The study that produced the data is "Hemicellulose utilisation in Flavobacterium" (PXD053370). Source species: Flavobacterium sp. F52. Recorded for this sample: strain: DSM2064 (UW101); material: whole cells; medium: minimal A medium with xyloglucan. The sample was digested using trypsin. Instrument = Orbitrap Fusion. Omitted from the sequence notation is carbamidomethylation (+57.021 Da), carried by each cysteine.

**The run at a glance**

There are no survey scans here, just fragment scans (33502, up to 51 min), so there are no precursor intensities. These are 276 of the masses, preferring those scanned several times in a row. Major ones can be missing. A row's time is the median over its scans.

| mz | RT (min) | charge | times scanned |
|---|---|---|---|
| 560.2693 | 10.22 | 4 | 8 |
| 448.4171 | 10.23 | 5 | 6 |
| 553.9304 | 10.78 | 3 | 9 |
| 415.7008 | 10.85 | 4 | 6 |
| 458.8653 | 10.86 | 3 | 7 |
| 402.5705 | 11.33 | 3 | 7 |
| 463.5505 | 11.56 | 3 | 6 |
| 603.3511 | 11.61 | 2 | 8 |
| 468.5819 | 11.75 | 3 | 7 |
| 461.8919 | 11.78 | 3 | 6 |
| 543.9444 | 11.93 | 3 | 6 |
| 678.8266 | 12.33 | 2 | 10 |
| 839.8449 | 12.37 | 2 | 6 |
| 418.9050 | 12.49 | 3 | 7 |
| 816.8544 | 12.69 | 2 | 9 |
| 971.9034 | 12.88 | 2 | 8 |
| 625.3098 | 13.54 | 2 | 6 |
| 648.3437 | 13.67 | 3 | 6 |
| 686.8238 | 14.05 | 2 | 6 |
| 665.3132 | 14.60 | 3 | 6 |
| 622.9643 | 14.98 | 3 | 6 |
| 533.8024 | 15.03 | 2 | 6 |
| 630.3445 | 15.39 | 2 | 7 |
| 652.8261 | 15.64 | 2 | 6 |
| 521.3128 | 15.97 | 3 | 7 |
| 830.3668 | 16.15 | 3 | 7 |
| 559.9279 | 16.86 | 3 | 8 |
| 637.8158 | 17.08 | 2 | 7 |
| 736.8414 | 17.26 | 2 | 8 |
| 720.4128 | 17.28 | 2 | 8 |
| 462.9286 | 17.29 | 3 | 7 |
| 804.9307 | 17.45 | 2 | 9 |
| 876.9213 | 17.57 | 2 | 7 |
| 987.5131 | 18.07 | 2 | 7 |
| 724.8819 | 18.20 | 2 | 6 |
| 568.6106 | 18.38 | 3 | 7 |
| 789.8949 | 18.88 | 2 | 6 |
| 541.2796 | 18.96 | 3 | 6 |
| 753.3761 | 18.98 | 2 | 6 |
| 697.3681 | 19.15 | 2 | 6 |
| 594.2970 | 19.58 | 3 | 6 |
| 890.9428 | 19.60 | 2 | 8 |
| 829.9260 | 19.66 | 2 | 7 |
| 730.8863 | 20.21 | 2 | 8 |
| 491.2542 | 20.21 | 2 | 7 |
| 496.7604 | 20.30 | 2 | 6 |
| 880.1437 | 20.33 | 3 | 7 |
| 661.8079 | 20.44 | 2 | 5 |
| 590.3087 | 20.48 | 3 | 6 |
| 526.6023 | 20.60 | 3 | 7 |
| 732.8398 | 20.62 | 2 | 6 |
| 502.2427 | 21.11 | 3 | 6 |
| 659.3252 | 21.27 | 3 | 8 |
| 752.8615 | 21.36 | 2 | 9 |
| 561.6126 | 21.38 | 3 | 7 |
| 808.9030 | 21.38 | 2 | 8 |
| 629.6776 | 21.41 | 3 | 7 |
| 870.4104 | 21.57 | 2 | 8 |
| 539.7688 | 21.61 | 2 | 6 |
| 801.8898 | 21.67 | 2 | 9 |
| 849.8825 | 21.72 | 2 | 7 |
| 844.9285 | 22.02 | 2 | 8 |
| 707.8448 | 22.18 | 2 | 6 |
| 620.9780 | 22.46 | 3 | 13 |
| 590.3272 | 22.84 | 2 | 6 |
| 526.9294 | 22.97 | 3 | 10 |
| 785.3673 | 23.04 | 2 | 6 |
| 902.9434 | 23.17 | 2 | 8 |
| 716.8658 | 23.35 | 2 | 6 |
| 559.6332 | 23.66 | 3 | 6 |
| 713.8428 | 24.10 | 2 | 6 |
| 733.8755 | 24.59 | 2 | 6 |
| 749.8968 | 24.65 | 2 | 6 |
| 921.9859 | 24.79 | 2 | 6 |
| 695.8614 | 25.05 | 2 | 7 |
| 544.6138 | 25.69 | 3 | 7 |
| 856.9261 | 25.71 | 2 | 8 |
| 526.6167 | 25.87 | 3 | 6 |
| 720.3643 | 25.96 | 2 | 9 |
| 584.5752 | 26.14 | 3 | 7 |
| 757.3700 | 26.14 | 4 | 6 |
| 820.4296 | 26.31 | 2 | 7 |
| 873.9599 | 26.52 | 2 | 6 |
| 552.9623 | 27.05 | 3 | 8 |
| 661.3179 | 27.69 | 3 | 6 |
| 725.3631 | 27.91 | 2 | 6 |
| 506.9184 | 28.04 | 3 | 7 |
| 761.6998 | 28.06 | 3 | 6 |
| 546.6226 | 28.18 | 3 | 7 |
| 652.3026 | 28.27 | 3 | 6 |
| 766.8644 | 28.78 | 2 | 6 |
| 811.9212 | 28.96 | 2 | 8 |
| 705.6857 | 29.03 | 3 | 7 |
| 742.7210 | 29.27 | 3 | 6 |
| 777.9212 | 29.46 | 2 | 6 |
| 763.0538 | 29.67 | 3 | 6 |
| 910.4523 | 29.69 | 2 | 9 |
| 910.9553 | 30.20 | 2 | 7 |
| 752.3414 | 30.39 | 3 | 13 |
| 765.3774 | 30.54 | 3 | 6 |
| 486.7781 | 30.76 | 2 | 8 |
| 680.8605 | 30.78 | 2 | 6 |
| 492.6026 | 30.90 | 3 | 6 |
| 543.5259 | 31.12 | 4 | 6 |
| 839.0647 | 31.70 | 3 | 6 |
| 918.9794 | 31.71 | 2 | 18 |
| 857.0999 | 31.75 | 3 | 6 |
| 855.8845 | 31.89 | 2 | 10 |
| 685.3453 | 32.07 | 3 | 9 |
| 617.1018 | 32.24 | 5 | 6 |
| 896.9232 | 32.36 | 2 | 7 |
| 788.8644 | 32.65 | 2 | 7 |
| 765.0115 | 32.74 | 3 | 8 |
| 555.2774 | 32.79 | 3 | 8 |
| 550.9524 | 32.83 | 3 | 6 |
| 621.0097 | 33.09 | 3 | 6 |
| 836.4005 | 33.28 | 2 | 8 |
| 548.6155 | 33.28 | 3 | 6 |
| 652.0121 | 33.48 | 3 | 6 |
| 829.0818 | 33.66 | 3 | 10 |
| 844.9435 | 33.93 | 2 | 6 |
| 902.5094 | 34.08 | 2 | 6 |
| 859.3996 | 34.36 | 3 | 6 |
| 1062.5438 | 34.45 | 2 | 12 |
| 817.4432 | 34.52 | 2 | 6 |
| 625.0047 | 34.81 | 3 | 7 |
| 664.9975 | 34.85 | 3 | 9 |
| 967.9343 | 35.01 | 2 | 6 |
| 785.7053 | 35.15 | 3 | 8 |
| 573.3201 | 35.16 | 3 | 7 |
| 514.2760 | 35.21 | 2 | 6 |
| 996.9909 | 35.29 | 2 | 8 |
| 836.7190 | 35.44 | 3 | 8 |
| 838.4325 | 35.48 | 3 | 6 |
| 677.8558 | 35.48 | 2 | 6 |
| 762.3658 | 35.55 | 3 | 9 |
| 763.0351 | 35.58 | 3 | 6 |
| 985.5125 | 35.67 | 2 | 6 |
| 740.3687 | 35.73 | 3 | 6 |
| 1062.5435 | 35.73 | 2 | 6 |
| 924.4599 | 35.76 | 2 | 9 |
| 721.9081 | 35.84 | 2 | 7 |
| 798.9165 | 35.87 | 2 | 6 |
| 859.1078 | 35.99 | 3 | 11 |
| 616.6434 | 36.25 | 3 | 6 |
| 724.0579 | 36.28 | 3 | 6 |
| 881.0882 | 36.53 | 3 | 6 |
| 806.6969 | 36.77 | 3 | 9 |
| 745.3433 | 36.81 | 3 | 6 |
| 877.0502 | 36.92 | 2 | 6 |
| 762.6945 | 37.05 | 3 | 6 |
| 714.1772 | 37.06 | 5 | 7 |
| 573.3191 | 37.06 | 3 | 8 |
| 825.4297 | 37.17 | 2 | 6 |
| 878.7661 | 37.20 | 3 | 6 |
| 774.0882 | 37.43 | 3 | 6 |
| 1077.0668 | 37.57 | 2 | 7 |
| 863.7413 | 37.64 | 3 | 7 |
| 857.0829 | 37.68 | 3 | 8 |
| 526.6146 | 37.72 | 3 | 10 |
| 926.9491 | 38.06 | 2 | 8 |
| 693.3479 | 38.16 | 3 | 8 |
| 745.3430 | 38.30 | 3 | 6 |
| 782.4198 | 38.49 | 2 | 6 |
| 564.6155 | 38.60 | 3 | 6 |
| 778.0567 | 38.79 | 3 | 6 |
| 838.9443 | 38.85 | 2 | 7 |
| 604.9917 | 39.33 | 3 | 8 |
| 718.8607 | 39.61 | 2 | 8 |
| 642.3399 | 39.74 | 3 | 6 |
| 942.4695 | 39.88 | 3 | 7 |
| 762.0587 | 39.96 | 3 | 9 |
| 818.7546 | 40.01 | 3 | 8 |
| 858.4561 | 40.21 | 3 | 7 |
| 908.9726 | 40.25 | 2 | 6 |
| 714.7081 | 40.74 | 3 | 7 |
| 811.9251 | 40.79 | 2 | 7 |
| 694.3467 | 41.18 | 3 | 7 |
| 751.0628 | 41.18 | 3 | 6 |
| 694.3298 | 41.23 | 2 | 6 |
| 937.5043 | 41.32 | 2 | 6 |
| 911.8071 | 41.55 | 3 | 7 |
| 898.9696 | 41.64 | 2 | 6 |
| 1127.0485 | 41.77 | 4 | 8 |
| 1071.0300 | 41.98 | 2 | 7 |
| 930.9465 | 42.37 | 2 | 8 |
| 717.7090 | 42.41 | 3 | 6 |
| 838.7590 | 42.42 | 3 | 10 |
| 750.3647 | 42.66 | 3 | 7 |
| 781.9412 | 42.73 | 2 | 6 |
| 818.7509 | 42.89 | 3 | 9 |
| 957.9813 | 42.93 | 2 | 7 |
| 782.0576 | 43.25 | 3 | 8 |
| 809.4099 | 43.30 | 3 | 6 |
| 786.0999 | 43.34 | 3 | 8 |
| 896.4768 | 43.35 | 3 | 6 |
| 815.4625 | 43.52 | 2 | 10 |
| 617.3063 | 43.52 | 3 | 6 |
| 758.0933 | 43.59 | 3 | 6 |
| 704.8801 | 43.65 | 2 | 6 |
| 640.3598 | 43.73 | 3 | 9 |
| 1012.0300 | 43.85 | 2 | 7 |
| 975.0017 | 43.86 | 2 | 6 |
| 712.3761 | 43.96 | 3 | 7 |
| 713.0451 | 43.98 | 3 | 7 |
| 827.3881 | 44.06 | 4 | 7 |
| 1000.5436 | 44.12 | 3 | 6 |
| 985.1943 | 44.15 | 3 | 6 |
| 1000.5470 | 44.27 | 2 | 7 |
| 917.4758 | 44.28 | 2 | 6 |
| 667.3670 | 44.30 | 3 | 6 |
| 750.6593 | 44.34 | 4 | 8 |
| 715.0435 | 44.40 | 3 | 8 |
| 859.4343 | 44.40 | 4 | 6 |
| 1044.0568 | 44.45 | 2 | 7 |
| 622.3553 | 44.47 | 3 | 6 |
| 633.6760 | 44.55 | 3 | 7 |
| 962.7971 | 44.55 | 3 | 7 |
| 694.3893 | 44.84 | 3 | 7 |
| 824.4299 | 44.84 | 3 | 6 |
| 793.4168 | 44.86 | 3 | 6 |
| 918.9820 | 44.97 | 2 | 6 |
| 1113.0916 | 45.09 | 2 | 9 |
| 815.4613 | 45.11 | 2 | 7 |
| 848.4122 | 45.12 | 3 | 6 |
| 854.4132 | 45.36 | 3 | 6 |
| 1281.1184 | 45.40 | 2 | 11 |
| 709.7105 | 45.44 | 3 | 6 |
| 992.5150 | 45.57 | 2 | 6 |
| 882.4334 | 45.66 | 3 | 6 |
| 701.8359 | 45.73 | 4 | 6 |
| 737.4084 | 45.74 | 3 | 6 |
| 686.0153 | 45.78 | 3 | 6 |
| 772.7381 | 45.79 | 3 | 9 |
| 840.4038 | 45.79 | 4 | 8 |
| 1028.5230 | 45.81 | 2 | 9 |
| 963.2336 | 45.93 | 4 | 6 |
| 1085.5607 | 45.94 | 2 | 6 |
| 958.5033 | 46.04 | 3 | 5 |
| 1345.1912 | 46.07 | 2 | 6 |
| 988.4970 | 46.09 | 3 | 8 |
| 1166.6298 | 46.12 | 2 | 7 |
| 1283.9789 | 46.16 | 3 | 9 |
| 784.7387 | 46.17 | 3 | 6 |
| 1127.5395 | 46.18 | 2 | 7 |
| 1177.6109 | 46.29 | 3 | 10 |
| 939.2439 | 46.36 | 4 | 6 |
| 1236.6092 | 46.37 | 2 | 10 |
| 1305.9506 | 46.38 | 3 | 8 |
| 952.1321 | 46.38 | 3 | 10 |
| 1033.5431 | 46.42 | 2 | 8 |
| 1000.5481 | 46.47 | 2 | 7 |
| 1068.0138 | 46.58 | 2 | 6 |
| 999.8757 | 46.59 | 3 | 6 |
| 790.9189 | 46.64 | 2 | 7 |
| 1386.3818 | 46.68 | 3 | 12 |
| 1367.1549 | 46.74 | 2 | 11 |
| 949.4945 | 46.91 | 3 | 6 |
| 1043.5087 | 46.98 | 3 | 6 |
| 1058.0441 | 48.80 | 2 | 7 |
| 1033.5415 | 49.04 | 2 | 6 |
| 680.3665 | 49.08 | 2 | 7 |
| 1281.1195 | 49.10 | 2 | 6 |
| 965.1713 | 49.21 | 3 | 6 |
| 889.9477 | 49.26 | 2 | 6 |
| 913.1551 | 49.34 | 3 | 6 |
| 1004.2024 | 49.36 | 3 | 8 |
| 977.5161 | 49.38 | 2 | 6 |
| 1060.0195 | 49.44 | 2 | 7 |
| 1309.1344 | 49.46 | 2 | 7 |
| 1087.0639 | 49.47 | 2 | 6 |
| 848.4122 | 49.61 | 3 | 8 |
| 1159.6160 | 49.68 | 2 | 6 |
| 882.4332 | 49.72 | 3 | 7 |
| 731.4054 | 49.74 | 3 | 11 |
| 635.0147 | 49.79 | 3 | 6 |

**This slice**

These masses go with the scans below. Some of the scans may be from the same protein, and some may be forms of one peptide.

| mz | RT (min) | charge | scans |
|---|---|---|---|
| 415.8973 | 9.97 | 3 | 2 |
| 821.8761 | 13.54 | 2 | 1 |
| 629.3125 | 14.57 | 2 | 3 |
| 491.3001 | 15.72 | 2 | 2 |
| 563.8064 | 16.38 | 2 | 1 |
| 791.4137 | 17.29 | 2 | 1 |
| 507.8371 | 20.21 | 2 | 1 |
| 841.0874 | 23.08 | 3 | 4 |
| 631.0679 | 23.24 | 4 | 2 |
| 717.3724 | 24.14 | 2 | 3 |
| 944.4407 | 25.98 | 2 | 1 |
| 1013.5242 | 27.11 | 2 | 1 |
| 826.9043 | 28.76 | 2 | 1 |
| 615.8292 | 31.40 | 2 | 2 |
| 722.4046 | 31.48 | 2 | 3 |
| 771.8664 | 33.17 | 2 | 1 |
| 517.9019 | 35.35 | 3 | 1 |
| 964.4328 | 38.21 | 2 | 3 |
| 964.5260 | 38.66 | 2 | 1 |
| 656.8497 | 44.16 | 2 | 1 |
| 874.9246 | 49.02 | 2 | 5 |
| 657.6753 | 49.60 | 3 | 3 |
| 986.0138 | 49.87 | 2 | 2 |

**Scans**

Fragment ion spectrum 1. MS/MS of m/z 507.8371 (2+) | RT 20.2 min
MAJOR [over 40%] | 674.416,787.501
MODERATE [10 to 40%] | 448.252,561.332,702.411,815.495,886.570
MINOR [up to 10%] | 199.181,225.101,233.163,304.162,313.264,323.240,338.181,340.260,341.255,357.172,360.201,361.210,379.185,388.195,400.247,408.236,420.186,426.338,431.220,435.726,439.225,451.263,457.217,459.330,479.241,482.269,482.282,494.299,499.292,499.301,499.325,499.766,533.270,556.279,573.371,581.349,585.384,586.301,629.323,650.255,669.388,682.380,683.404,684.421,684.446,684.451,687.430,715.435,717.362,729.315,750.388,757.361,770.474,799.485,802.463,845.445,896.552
Leading candidate: KVIIISSVR
Certainty: 0.99
Source protein: Pimeloyl-ACP methyl ester carboxylesterase (SAMN02927916_3847, A0ABY0M0V2, Flavobacterium anhuiense)
Matched peaks:
- a3, 313.264
- b3-18, 323.240
- internal-III, 340.260
- b3, 341.255
- y4-17, 431.220
- y4, 448.252
- precursor-17^2, 499.325
- y5, 561.332
- y6, 674.416
- y7-17, 770.474
- y7, 787.501
- y8, 886.570
Looks chimeric with: SIIENALKK (2+), giving y4 459.330, y5 573.371, y6 702.411, y7 815.495

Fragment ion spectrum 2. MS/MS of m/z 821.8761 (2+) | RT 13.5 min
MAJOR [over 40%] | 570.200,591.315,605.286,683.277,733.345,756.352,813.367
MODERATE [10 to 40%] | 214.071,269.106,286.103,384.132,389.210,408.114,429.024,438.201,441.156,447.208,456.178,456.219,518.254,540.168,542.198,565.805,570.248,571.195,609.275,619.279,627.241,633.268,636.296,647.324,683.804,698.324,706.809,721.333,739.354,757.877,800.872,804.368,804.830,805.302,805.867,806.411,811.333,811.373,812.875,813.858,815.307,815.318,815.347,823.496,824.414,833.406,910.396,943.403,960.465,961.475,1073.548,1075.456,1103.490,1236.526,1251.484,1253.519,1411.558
Leading candidate: MHDGEIQVQSEQNK
Certainty: 0.85
Alternative assignments: MHDGELQVQSEQNK, probability 0.15
The sequence fits with Ile and with Leu.
Source protein: histidine kinase (NU08_1973, A0A444VZS5, Flavobacterium anhuiense)
Matched peaks, assuming the first:
- b2, 269.106
- b3, 384.132
- y3, 389.210
- b4, 441.156
- y4, 518.254
- a5, 542.198
- b5, 570.200
- y5, 605.286
- b6, 683.277
- y6, 733.345
- y13^2, 756.352
- b7, 811.333
- precursor-18^2, 812.875
- precursor-17^2, 813.367
- b8, 910.396
- y8, 960.465
- y8 13C, 961.475
- y9, 1073.548
- b11-18, 1236.526

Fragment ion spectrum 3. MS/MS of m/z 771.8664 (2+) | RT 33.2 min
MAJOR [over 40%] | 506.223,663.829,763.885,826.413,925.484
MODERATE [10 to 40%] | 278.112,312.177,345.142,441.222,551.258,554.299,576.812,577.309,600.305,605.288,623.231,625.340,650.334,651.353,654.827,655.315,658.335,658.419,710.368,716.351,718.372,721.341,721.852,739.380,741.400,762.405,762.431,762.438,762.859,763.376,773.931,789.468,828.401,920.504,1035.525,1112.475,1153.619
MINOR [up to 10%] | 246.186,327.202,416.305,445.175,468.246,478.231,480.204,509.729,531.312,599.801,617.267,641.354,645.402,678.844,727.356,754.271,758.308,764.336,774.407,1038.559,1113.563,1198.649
Leading candidate: TDQYDMMEIIKR
Certainty: 0.99
Matched peaks:
- b3, 345.142
- y3, 416.305
- y9^2, 599.801
- y9^2 13C, 600.305
- b5, 623.231
- y10-18^2, 654.827
- y10-17^2, 655.315
- y5, 658.419
- y10^2, 663.829
- y11^2, 721.341
- b6, 754.271
- precursor-18^2, 762.859
- y6, 789.468
- y7, 920.504
- y8, 1035.525
Looks chimeric with: IDYNLVSNAIEHR (2+), giving y2 312.177, y3 441.222, b4 506.223, y5 625.340, b6 718.372, y6 739.380, y7 826.413, y8 925.484

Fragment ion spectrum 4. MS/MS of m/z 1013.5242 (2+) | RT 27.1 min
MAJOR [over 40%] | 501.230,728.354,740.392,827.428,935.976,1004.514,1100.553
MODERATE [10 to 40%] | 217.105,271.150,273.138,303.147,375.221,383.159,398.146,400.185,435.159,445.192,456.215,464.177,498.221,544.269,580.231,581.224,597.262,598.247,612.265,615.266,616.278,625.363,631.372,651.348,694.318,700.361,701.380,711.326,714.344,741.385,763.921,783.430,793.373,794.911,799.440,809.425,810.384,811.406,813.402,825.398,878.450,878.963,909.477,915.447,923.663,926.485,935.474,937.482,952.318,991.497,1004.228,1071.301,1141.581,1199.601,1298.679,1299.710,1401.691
Leading candidate: unknown

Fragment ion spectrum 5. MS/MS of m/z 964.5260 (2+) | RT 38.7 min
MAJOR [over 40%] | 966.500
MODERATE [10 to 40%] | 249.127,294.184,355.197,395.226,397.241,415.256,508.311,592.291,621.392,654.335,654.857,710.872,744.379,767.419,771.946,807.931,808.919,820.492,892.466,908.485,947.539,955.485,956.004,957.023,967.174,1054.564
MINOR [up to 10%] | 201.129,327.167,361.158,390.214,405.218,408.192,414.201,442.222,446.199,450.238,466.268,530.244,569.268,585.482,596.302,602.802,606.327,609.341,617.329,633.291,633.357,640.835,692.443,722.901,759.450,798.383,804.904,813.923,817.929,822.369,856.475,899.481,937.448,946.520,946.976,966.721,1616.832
Leading candidate: ISITAEQIDHQAILTFK
Certainty: 0.99
Matched peaks:
- y2, 294.184
- y3, 395.226
- b4-18, 397.241
- b4, 415.256
- y4, 508.311
- y5, 621.392
- b12^2, 654.335
- y6, 692.443
- b13^2, 710.872
- b14^2, 767.419
- y14^2, 807.931
- b15^2, 817.929
- y7, 820.492
- b8, 856.475
- y16-17^2, 899.481
- precursor-17^2, 956.004
- y9-18, 1054.564
- b15-18, 1616.832

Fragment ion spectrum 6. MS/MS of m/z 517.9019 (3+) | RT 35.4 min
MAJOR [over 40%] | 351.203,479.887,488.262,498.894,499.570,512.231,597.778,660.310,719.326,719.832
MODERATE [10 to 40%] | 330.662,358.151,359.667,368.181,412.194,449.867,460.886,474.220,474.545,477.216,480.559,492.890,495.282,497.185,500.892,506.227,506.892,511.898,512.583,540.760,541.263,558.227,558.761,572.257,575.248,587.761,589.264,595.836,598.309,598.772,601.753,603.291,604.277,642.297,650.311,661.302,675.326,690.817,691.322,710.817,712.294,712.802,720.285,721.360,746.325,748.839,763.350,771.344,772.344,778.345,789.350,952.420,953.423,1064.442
Leading candidate: none found

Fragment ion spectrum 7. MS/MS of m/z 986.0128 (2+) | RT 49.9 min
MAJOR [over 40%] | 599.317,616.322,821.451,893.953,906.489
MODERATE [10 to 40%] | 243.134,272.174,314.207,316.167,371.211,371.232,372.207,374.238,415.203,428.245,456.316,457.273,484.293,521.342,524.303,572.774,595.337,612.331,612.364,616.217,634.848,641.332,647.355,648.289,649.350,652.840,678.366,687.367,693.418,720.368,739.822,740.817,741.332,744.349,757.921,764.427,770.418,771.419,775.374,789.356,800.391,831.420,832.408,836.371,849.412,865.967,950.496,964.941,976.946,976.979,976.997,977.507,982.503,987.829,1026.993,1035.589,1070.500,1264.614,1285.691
Leading candidate: AIWIDSYSTIGGADFVKK
Certainty: 0.99
Matched peaks:
- b3, 371.211
- b4, 484.293
- y4, 521.342
- b5, 599.317
- y7, 764.427
- y8, 821.451
- b7, 849.412
- y16^2, 893.953
- y17^2, 950.496
- precursor-18^2, 976.997
- precursor-17^2, 977.507
- y10, 1035.589
- b12, 1264.614
- y12, 1285.691

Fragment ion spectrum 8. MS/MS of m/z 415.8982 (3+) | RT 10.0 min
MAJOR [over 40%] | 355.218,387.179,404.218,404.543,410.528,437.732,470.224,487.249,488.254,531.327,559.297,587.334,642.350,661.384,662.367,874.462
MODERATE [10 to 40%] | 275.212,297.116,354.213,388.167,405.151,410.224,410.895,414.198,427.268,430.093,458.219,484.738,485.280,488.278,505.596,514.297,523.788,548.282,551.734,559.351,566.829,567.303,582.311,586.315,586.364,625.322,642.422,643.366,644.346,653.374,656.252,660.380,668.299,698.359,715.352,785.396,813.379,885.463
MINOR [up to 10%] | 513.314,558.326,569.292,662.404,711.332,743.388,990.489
Leading candidate: KAATDVENAAKK
Certainty: 0.99
Matched peaks:
- y2, 275.212
- b4-18, 354.213
- precursor-17^3, 410.224
- internal-VENA, 414.198
- y8^2, 437.732
- b5-17, 470.224
- b5, 487.249
- y9^2, 488.254
- y5-17, 514.297
- y10^2, 523.788
- y5, 531.327
- a6, 558.326
- y11^2, 559.297
- b6-17, 569.292
- b6, 586.315
- y6-18, 642.350
- y6, 660.380
- b7, 715.352
- y8, 874.462

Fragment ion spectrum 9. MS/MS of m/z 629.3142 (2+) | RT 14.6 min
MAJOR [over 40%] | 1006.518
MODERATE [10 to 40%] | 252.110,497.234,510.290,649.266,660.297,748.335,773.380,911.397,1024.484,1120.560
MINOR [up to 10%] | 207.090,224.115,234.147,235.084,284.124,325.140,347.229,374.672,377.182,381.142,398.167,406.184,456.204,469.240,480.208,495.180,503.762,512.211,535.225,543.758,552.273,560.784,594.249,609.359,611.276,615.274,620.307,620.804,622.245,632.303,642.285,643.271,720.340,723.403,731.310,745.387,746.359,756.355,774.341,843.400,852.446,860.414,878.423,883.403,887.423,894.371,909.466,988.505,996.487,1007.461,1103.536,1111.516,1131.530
Leading candidate: HNPGENVYISK
Certainty: 0.99
Source protein: Large ribosomal subunit protein bL27 (rpmA, A0A1G5ART0, Flavobacterium anhuiense)
Matched peaks:
- a2, 224.115
- y2, 234.147
- b2-17, 235.084
- b2, 252.110
- internal-PGE, 284.124
- b6^2, 325.140
- y3, 347.229
- b7^2, 374.672
- internal-NVY, 377.182
- internal-NPGE, 398.167
- b4, 406.184
- b8^2, 456.204
- internal-PGENV, 497.234
- y9^2, 503.762
- y4, 510.290
- b5, 535.225
- y10-17^2, 552.273
- y10^2, 560.784
- y5, 609.359
- precursor-18^2, 620.307
- precursor-17^2, 620.804
- b6, 649.266
- internal-PGENVY, 660.297
- a7, 720.340
- y6, 723.403
- b7-17, 731.310
- b7, 748.335
- y7, 852.446
- a8, 883.403
- b8-17, 894.371
- y8, 909.466
- b8, 911.397
- y9-18, 988.505
- a9, 996.487
- y9, 1006.518
- b9-17, 1007.461
- b9, 1024.484
- y10-17, 1103.536
- b10, 1111.516
- y10, 1120.560

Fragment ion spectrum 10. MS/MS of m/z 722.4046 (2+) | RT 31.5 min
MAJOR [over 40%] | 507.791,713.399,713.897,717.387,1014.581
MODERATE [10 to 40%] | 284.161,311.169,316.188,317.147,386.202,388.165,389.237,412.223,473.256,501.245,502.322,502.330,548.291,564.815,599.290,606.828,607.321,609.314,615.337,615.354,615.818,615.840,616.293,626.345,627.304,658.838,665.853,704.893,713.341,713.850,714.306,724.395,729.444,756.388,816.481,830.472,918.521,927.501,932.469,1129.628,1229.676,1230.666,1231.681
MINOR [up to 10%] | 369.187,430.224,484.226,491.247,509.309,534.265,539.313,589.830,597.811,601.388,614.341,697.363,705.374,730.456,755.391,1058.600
Leading candidate: TLTNPTSQVLEIK
Certainty: 0.99
Source protein: Ribonuclease Z (rnz_2, A0AAC9GIZ5, Flavobacterium anhuiense)
Matched peaks:
- b3, 316.188
- y3, 389.237
- b4-18, 412.223
- b4, 430.224
- y4, 502.322
- y9^2, 507.791
- y10^2, 564.815
- y5, 601.388
- y11-17^2, 606.828
- y11^2, 615.337
- y11^2 13C, 615.840
- internal-PTSQVL, 626.345
- precursor-18^2, 713.399
- precursor-17^2, 713.897
- y6, 729.444
- y7, 816.481
- y9, 1014.581
- y11, 1229.676

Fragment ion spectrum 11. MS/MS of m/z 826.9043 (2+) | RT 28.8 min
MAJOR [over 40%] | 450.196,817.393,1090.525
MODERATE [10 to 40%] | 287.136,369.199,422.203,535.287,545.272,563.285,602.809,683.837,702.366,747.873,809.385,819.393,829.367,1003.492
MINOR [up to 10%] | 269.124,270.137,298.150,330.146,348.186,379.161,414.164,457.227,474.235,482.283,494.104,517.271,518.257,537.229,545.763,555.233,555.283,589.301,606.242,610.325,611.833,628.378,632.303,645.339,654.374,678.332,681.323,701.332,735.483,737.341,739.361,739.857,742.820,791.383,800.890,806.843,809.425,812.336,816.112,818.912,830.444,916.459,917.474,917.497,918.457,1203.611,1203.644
Leading candidate: ASQYISSVDGYLGHR
Certainty: 0.99
Matched peaks:
- b3-18, 269.124
- b3, 287.136
- y3, 369.199
- internal-SQY, 379.161
- a4, 422.203
- b4, 450.196
- y4, 482.283
- a5, 535.287
- b5-18, 545.272
- y10^2, 545.763
- b5, 563.285
- b6-18, 632.303
- y5, 645.339
- y12^2, 683.837
- y6, 702.366
- b7, 737.341
- y13-17^2, 739.361
- b14^2, 739.857
- y13^2, 747.873
- y14^2, 791.383
- y7, 817.393
- b8-17, 819.393
- y8, 916.459
- y9, 1003.492
- y10, 1090.525
- y11, 1203.611

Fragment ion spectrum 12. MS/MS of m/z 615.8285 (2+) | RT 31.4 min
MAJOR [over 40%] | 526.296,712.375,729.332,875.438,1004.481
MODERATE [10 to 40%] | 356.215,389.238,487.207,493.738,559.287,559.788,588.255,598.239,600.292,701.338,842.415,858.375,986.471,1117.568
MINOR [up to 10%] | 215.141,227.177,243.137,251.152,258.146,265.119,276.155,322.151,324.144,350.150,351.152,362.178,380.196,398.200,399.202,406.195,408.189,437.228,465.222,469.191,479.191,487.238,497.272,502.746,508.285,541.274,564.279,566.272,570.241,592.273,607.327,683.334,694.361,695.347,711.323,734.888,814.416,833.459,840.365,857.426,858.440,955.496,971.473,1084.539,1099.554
Leading candidate: LLEYWHIEK
Certainty: 0.99
Matched peaks:
- b2, 227.177
- y2-18, 258.146
- y2, 276.155
- internal-WH, 324.144
- internal-YW, 350.150
- b3, 356.215
- y3, 389.238
- internal-LEY, 406.195
- internal-WHI, 437.228
- internal-EYW, 479.191
- internal-YWH, 487.207
- y7-18^2, 493.738
- y7^2, 502.746
- y4-18, 508.285
- y4, 526.296
- y8^2, 559.287
- y8^2 13C, 559.788
- internal-WHIE, 566.272
- internal-LEYW, 592.273
- internal-YWHI, 600.292
- y5-18, 694.361
- y5-17, 695.347
- y5, 712.375
- b6, 842.415
- y6-18, 857.426
- y6, 875.438
- b7, 955.496
- y7-18, 986.471
- y7, 1004.481
- b8, 1084.539
- y8-18, 1099.554
- y8, 1117.568

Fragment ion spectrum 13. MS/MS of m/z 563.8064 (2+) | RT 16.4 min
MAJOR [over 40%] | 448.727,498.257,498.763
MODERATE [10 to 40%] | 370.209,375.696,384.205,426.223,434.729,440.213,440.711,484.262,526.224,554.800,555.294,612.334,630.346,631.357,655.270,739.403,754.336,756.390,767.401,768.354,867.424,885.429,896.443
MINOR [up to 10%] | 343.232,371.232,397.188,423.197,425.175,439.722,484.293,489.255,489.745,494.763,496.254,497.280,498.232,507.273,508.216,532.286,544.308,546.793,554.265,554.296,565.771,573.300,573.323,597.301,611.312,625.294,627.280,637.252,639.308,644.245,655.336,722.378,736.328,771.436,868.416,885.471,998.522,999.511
Leading candidate: KLETTGHEVL
Certainty: 0.99
Matched peaks:
- a3, 343.232
- b3, 371.232
- b7-17^2, 375.696
- b7^2, 384.205
- internal-GHEV, 423.197
- internal-TGHE, 425.175
- b8-18^2, 439.722
- b8-17^2, 440.213
- b8-17^2 13C, 440.711
- b8^2, 448.727
- b9-18^2, 489.255
- b9-17^2, 489.745
- y4, 497.280
- b9^2, 498.257
- y5, 554.296
- precursor-18^2, 554.800
- precursor-17^2, 555.294
- b5, 573.323
- b6-18, 612.334
- b6, 630.346
- y6, 655.336
- a7, 739.403
- y7, 756.390
- b7, 767.401
- y8-18, 867.424
- y8, 885.429
- b8, 896.443
- y9, 998.522

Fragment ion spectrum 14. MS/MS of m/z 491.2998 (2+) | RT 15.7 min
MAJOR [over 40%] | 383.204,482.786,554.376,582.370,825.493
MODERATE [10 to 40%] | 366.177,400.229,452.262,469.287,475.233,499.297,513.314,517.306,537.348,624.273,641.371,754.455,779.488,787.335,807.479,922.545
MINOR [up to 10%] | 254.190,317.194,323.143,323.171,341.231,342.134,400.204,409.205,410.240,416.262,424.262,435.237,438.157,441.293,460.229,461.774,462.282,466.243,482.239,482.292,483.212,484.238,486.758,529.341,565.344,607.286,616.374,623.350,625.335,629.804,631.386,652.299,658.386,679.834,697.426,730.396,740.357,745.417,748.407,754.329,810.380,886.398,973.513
Leading candidate: RALQIPQR
Certainty: 0.99
Matched peaks:
- b3, 341.231
- y3-17, 383.204
- y3, 400.229
- a4, 441.293
- b4-17, 452.262
- b4, 469.287
- precursor-18^2, 482.292
- precursor-17^2, 482.786
- y4, 513.314
- a5, 554.376
- b5-17, 565.344
- b5, 582.370
- y5, 641.371
- y6, 754.455
- a7, 779.488
- b7, 807.479
- y7, 825.493

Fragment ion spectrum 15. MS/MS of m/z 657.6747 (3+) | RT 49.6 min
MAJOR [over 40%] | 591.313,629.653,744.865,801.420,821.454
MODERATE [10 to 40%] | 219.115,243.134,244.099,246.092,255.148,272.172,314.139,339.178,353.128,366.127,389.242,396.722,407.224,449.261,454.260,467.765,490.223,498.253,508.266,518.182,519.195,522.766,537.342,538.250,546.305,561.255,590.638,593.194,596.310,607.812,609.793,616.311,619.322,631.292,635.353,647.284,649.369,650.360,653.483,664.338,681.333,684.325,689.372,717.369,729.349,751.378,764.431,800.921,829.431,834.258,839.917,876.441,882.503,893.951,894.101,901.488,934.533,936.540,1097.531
Same neutral mass as scan 7, in a different charge state and at about the same time. The peaks in common include that scan's y7, y8 and y16^2.
Leading candidate: AIWIDSYSTIGGADFVKK
Certainty: 0.90
Matched peaks:
- y9^2, 467.765
- y7, 764.431
- y15^2, 800.921
- y8, 821.454
- y16^2, 893.951
- y9, 934.533

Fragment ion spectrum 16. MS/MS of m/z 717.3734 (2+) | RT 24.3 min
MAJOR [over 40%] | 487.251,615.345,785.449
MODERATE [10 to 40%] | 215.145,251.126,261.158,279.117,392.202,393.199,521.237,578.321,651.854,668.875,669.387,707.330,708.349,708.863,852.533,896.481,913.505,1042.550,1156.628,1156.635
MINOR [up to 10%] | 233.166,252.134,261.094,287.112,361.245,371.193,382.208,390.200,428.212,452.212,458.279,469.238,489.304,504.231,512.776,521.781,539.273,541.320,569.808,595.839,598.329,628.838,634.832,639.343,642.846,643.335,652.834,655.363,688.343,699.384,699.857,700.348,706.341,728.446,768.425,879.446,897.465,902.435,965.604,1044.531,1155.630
Leading candidate: MFLEQGIKPENK
Certainty: 0.99
Source protein: Abortive infection protein (NU08_0340, A0A444W544, Flavobacterium anhuiense)
Matched peaks:
- a2, 251.126
- y2, 261.158
- b2, 279.117
- internal-LEQ, 371.193
- y3, 390.200
- b3, 392.202
- internal-LEQG, 428.212
- y4-18, 469.238
- y4, 487.251
- y9-18^2, 512.776
- b4, 521.237
- y9^2, 521.781
- y10-17^2, 569.808
- y10^2, 578.321
- y5-17, 598.329
- y5, 615.345
- y11-18^2, 642.846
- y11-17^2, 643.335
- y11^2, 651.854
- precursor-17^2, 708.863
- y7-17, 768.425
- y7, 785.449
- y8-17, 896.481
- y8, 913.505
- y9, 1042.550
- y10, 1155.630
- y10 13C, 1156.628

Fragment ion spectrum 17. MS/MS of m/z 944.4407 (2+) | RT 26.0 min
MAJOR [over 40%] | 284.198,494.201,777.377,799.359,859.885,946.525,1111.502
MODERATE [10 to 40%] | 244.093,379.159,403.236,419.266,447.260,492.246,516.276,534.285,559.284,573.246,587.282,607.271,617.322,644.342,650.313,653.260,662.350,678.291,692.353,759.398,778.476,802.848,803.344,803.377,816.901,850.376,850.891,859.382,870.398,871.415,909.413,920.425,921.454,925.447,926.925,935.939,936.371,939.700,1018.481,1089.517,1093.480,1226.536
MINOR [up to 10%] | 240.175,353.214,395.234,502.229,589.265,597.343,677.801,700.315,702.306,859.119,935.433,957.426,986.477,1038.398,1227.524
Leading candidate: AVLYSQDPGSAPN[+0.9840]GGYYK
Certainty: 0.99
Matched peaks:
- internal-QD, 244.093
- b3, 284.198
- internal-YSQ, 379.159
- a4, 419.266
- b4, 447.260
- internal-LYSQ, 492.246
- b5-18, 516.276
- b5, 534.285
- y5, 587.282
- b6-18, 644.342
- internal-PN[+0.9840]GGYY, 653.260
- b6, 662.350
- y13^2, 677.801
- y6, 702.306
- b7, 777.377
- y7, 799.359
- y15^2, 802.848
- y15^2 13C, 803.344
- y16-18^2, 850.376
- y16^2, 859.382
- y8, 870.398
- precursor-18^2, 935.433
- precursor-17^2, 935.939
- y9, 957.426
- b10, 1018.481
- b11, 1089.517
- y11-18, 1093.480
- y11, 1111.502
- y12, 1226.536

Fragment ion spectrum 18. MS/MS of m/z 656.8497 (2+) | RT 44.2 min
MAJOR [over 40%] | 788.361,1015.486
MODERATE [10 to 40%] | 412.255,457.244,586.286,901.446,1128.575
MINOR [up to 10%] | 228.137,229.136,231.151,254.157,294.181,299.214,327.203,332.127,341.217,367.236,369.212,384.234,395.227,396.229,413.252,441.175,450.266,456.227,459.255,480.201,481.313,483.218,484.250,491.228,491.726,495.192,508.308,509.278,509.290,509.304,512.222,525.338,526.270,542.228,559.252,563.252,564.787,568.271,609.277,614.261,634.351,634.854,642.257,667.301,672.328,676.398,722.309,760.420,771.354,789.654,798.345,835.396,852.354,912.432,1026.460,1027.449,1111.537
Leading candidate: ALLNIMAEYFK
Certainty: 0.99
Matched peaks:
- y2, 294.181
- internal-MAE, 332.127
- internal-LLN, 341.217
- b4-17, 395.227
- b4, 412.255
- y3, 457.244
- internal-MAEY, 495.192
- b5-17, 508.308
- b5, 525.338
- y9^2, 564.787
- y4-18, 568.271
- y4, 586.286
- y6, 788.361
- y7, 901.446
- y8, 1015.486
- y9-17, 1111.537
- y9, 1128.575

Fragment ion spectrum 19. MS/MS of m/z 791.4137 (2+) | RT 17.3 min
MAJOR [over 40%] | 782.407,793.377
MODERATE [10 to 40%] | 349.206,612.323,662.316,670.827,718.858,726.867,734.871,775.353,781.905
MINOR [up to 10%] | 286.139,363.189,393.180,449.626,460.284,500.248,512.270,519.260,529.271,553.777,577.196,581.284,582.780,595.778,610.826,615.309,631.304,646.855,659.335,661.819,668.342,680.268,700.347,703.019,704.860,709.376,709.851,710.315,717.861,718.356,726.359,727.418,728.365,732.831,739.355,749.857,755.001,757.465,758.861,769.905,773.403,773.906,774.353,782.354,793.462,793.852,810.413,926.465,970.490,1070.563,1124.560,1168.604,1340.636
Leading candidate: IKESTHNIFYTTK
Certainty: 0.99
Matched peaks:
- y3, 349.206
- y4, 512.270
- y9-18^2, 553.777
- y5, 659.335
- y11-18^2, 661.819
- y11-17^2, 662.316
- y11^2, 670.827
- b12-17^2, 709.851
- b12^2, 718.356
- b12^2 13C, 718.858
- y12-17^2, 726.359
- y12-17^2 13C, 726.867
- y12^2, 734.871
- precursor-18^2, 782.407
- b7-17, 793.377
- b7, 810.413
- b9, 1070.563
- y9, 1124.560
- y11, 1340.636

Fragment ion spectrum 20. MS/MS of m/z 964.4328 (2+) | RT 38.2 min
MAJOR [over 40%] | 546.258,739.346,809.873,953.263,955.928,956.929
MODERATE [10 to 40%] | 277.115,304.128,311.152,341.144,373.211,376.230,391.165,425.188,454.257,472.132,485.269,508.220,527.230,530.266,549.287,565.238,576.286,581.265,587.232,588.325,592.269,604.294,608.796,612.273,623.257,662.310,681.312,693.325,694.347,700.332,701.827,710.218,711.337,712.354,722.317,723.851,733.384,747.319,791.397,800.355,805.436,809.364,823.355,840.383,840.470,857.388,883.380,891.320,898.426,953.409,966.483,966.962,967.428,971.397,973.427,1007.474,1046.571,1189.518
Leading candidate: YFNTGGVTMTYFGDGAAR
Certainty: 0.90
Matched peaks:
- b3, 425.188
- b4-18, 508.220
- y6, 546.258
- b5-18, 565.238
- y7, 693.325
- y14^2, 701.827
- a7, 711.337
- b7-17, 722.317
- b7, 739.346
- y16-18^2, 800.355
- y16^2, 809.364
- b8-17, 823.355
- b8, 840.383
- b9-18, 953.409
- precursor-17^2, 955.928
- y11, 1189.518

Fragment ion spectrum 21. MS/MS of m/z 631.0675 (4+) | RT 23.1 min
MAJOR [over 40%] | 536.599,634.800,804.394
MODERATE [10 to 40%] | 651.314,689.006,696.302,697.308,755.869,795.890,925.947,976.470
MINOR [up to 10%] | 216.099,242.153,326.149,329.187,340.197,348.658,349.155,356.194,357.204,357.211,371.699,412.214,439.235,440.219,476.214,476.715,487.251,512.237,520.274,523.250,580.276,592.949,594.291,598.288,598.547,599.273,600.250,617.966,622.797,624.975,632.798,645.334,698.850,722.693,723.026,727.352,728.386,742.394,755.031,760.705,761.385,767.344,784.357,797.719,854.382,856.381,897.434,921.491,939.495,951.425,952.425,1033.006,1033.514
Leading candidate: LQNTITGWPGGKPNAEDANRPER
Certainty: 0.99
Matched peaks:
- internal-NT, 216.099
- internal-KPN, 340.197
- b3, 356.194
- y6^2, 371.699
- y15^3, 536.599
- y11^2, 634.800
- y18^3, 651.314
- y19^3, 689.006
- y12^2, 698.850
- y20^3, 722.693
- y20^3 13C, 723.026
- y13^2, 727.352
- b7, 728.386
- y6, 742.394
- y14^2, 755.869
- y21^3, 760.705
- y15-17^2, 795.890
- y15^2, 804.394
- y16^2, 897.434
- b18^2, 925.947
- y18^2, 976.470
- y19^2, 1033.006
- y19^2 13C, 1033.514

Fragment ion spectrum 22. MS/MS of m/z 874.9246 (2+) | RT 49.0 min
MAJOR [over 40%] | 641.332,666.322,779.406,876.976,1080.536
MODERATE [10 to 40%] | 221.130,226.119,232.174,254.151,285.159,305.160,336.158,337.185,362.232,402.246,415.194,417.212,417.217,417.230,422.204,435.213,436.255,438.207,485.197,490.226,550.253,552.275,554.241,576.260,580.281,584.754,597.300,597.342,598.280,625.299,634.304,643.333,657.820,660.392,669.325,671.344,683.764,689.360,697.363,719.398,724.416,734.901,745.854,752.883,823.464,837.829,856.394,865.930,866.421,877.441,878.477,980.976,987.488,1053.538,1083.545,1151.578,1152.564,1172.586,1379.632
Leading candidate: TFSVYASDVINFTER
Certainty: 0.99
Matched peaks:
- a2, 221.130
- b3, 336.158
- b4-18, 417.212
- y4, 552.275
- b5-18, 580.281
- a6, 641.332
- y11^2, 657.820
- y5, 666.322
- b6, 669.325
- y6, 779.406
- precursor-18^2, 865.930
- precursor-17^2, 866.421
- y7, 878.477
- y9, 1080.536
- b10, 1083.545
- y10, 1151.578

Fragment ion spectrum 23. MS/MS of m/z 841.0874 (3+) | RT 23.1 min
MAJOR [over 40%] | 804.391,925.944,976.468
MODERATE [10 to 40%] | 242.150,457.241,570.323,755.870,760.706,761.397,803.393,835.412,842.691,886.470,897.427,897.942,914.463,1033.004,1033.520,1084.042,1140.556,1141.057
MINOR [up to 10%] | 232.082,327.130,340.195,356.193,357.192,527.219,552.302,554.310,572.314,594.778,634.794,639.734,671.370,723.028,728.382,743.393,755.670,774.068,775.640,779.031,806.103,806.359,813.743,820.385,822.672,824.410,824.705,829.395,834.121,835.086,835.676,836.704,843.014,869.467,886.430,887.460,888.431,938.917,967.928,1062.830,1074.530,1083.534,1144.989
The same neutral mass as scan 21, in a different charge state and at about the same time. Recurring here: scan 21's b18^2, y11^2, y14^2, y15^2, y16^2, y18^2, y19^2 and y21^3.
Leading candidate: LQNTITGWPGGKPNAEDANRPER
Certainty: 0.90
Matched peaks:
- b2, 242.150
- internal-KPN, 340.195
- b3, 356.193
- b4, 457.241
- b5, 570.323
- y11^2, 634.794
- b6, 671.370
- b7, 728.382
- y14^2, 755.870
- y21^3, 760.706
- y22^3, 803.393
- y15^2, 804.391
- b16-17^2, 824.410
- precursor-18^3, 835.086
- precursor-17^3, 835.412
- a8, 886.470
- y16-18^2, 888.431
- y16^2, 897.427
- b8, 914.463
- b18^2, 925.944
- y18^2, 976.468
- y19^2, 1033.004
- y20-18^2, 1074.530
- y20^2, 1083.534
- y20^2 13C, 1084.042
- y21^2, 1140.556
- y21^2 13C, 1141.057

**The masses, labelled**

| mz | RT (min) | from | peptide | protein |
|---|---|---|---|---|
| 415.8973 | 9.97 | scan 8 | KAATDVENAAKK | - |
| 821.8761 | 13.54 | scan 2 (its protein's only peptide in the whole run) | MHDGEIQVQSEQNK | histidine kinase (A0A444VZS5) (rests on one peptide) |
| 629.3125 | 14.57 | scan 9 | HNPGENVYISK | rpmA |
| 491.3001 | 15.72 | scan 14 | RALQIPQR | - |
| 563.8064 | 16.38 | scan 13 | KLETTGHEVL | - |
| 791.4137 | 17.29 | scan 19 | IKESTHNIFYTTK | - |
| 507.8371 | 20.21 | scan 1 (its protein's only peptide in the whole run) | KVIIISSVR | Pimeloyl-ACP methyl ester carboxylesterase (A0ABY0M0V2) (rests on one peptide) |
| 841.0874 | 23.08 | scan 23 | LQNTITGWPGGKPNAEDANRPER | - |
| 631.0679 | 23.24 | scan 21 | LQNTITGWPGGKPNAEDANRPER | - |
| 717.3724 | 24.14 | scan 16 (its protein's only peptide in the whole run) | MFLEQGIKPENK | Abortive infection protein (A0A444W544) (rests on one peptide) |
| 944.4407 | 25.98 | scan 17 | AVLYSQDPGSAPN[+0.9840]GGYYK | - |
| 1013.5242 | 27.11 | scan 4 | not assigned | - |
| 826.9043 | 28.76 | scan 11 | ASQYISSVDGYLGHR | - |
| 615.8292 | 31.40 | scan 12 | LLEYWHIEK | - |
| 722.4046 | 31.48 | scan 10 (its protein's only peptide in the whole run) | TLTNPTSQVLEIK | Ribonuclease Z (A0AAC9GIZ5) (rests on one peptide) |
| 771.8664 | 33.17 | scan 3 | TDQYDMMEIIKR | - |
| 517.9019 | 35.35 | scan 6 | not assigned | - |
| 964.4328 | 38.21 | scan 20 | YFNTGGVTMTYFGDGAAR | - |
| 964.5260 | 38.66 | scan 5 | ISITAEQIDHQAILTFK | - |
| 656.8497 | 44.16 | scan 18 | ALLNIMAEYFK | - |
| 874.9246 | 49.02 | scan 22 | TFSVYASDVINFTER | - |
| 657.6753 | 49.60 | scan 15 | AIWIDSYSTIGGADFVKK | - |
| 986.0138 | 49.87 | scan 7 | AIWIDSYSTIGGADFVKK | - |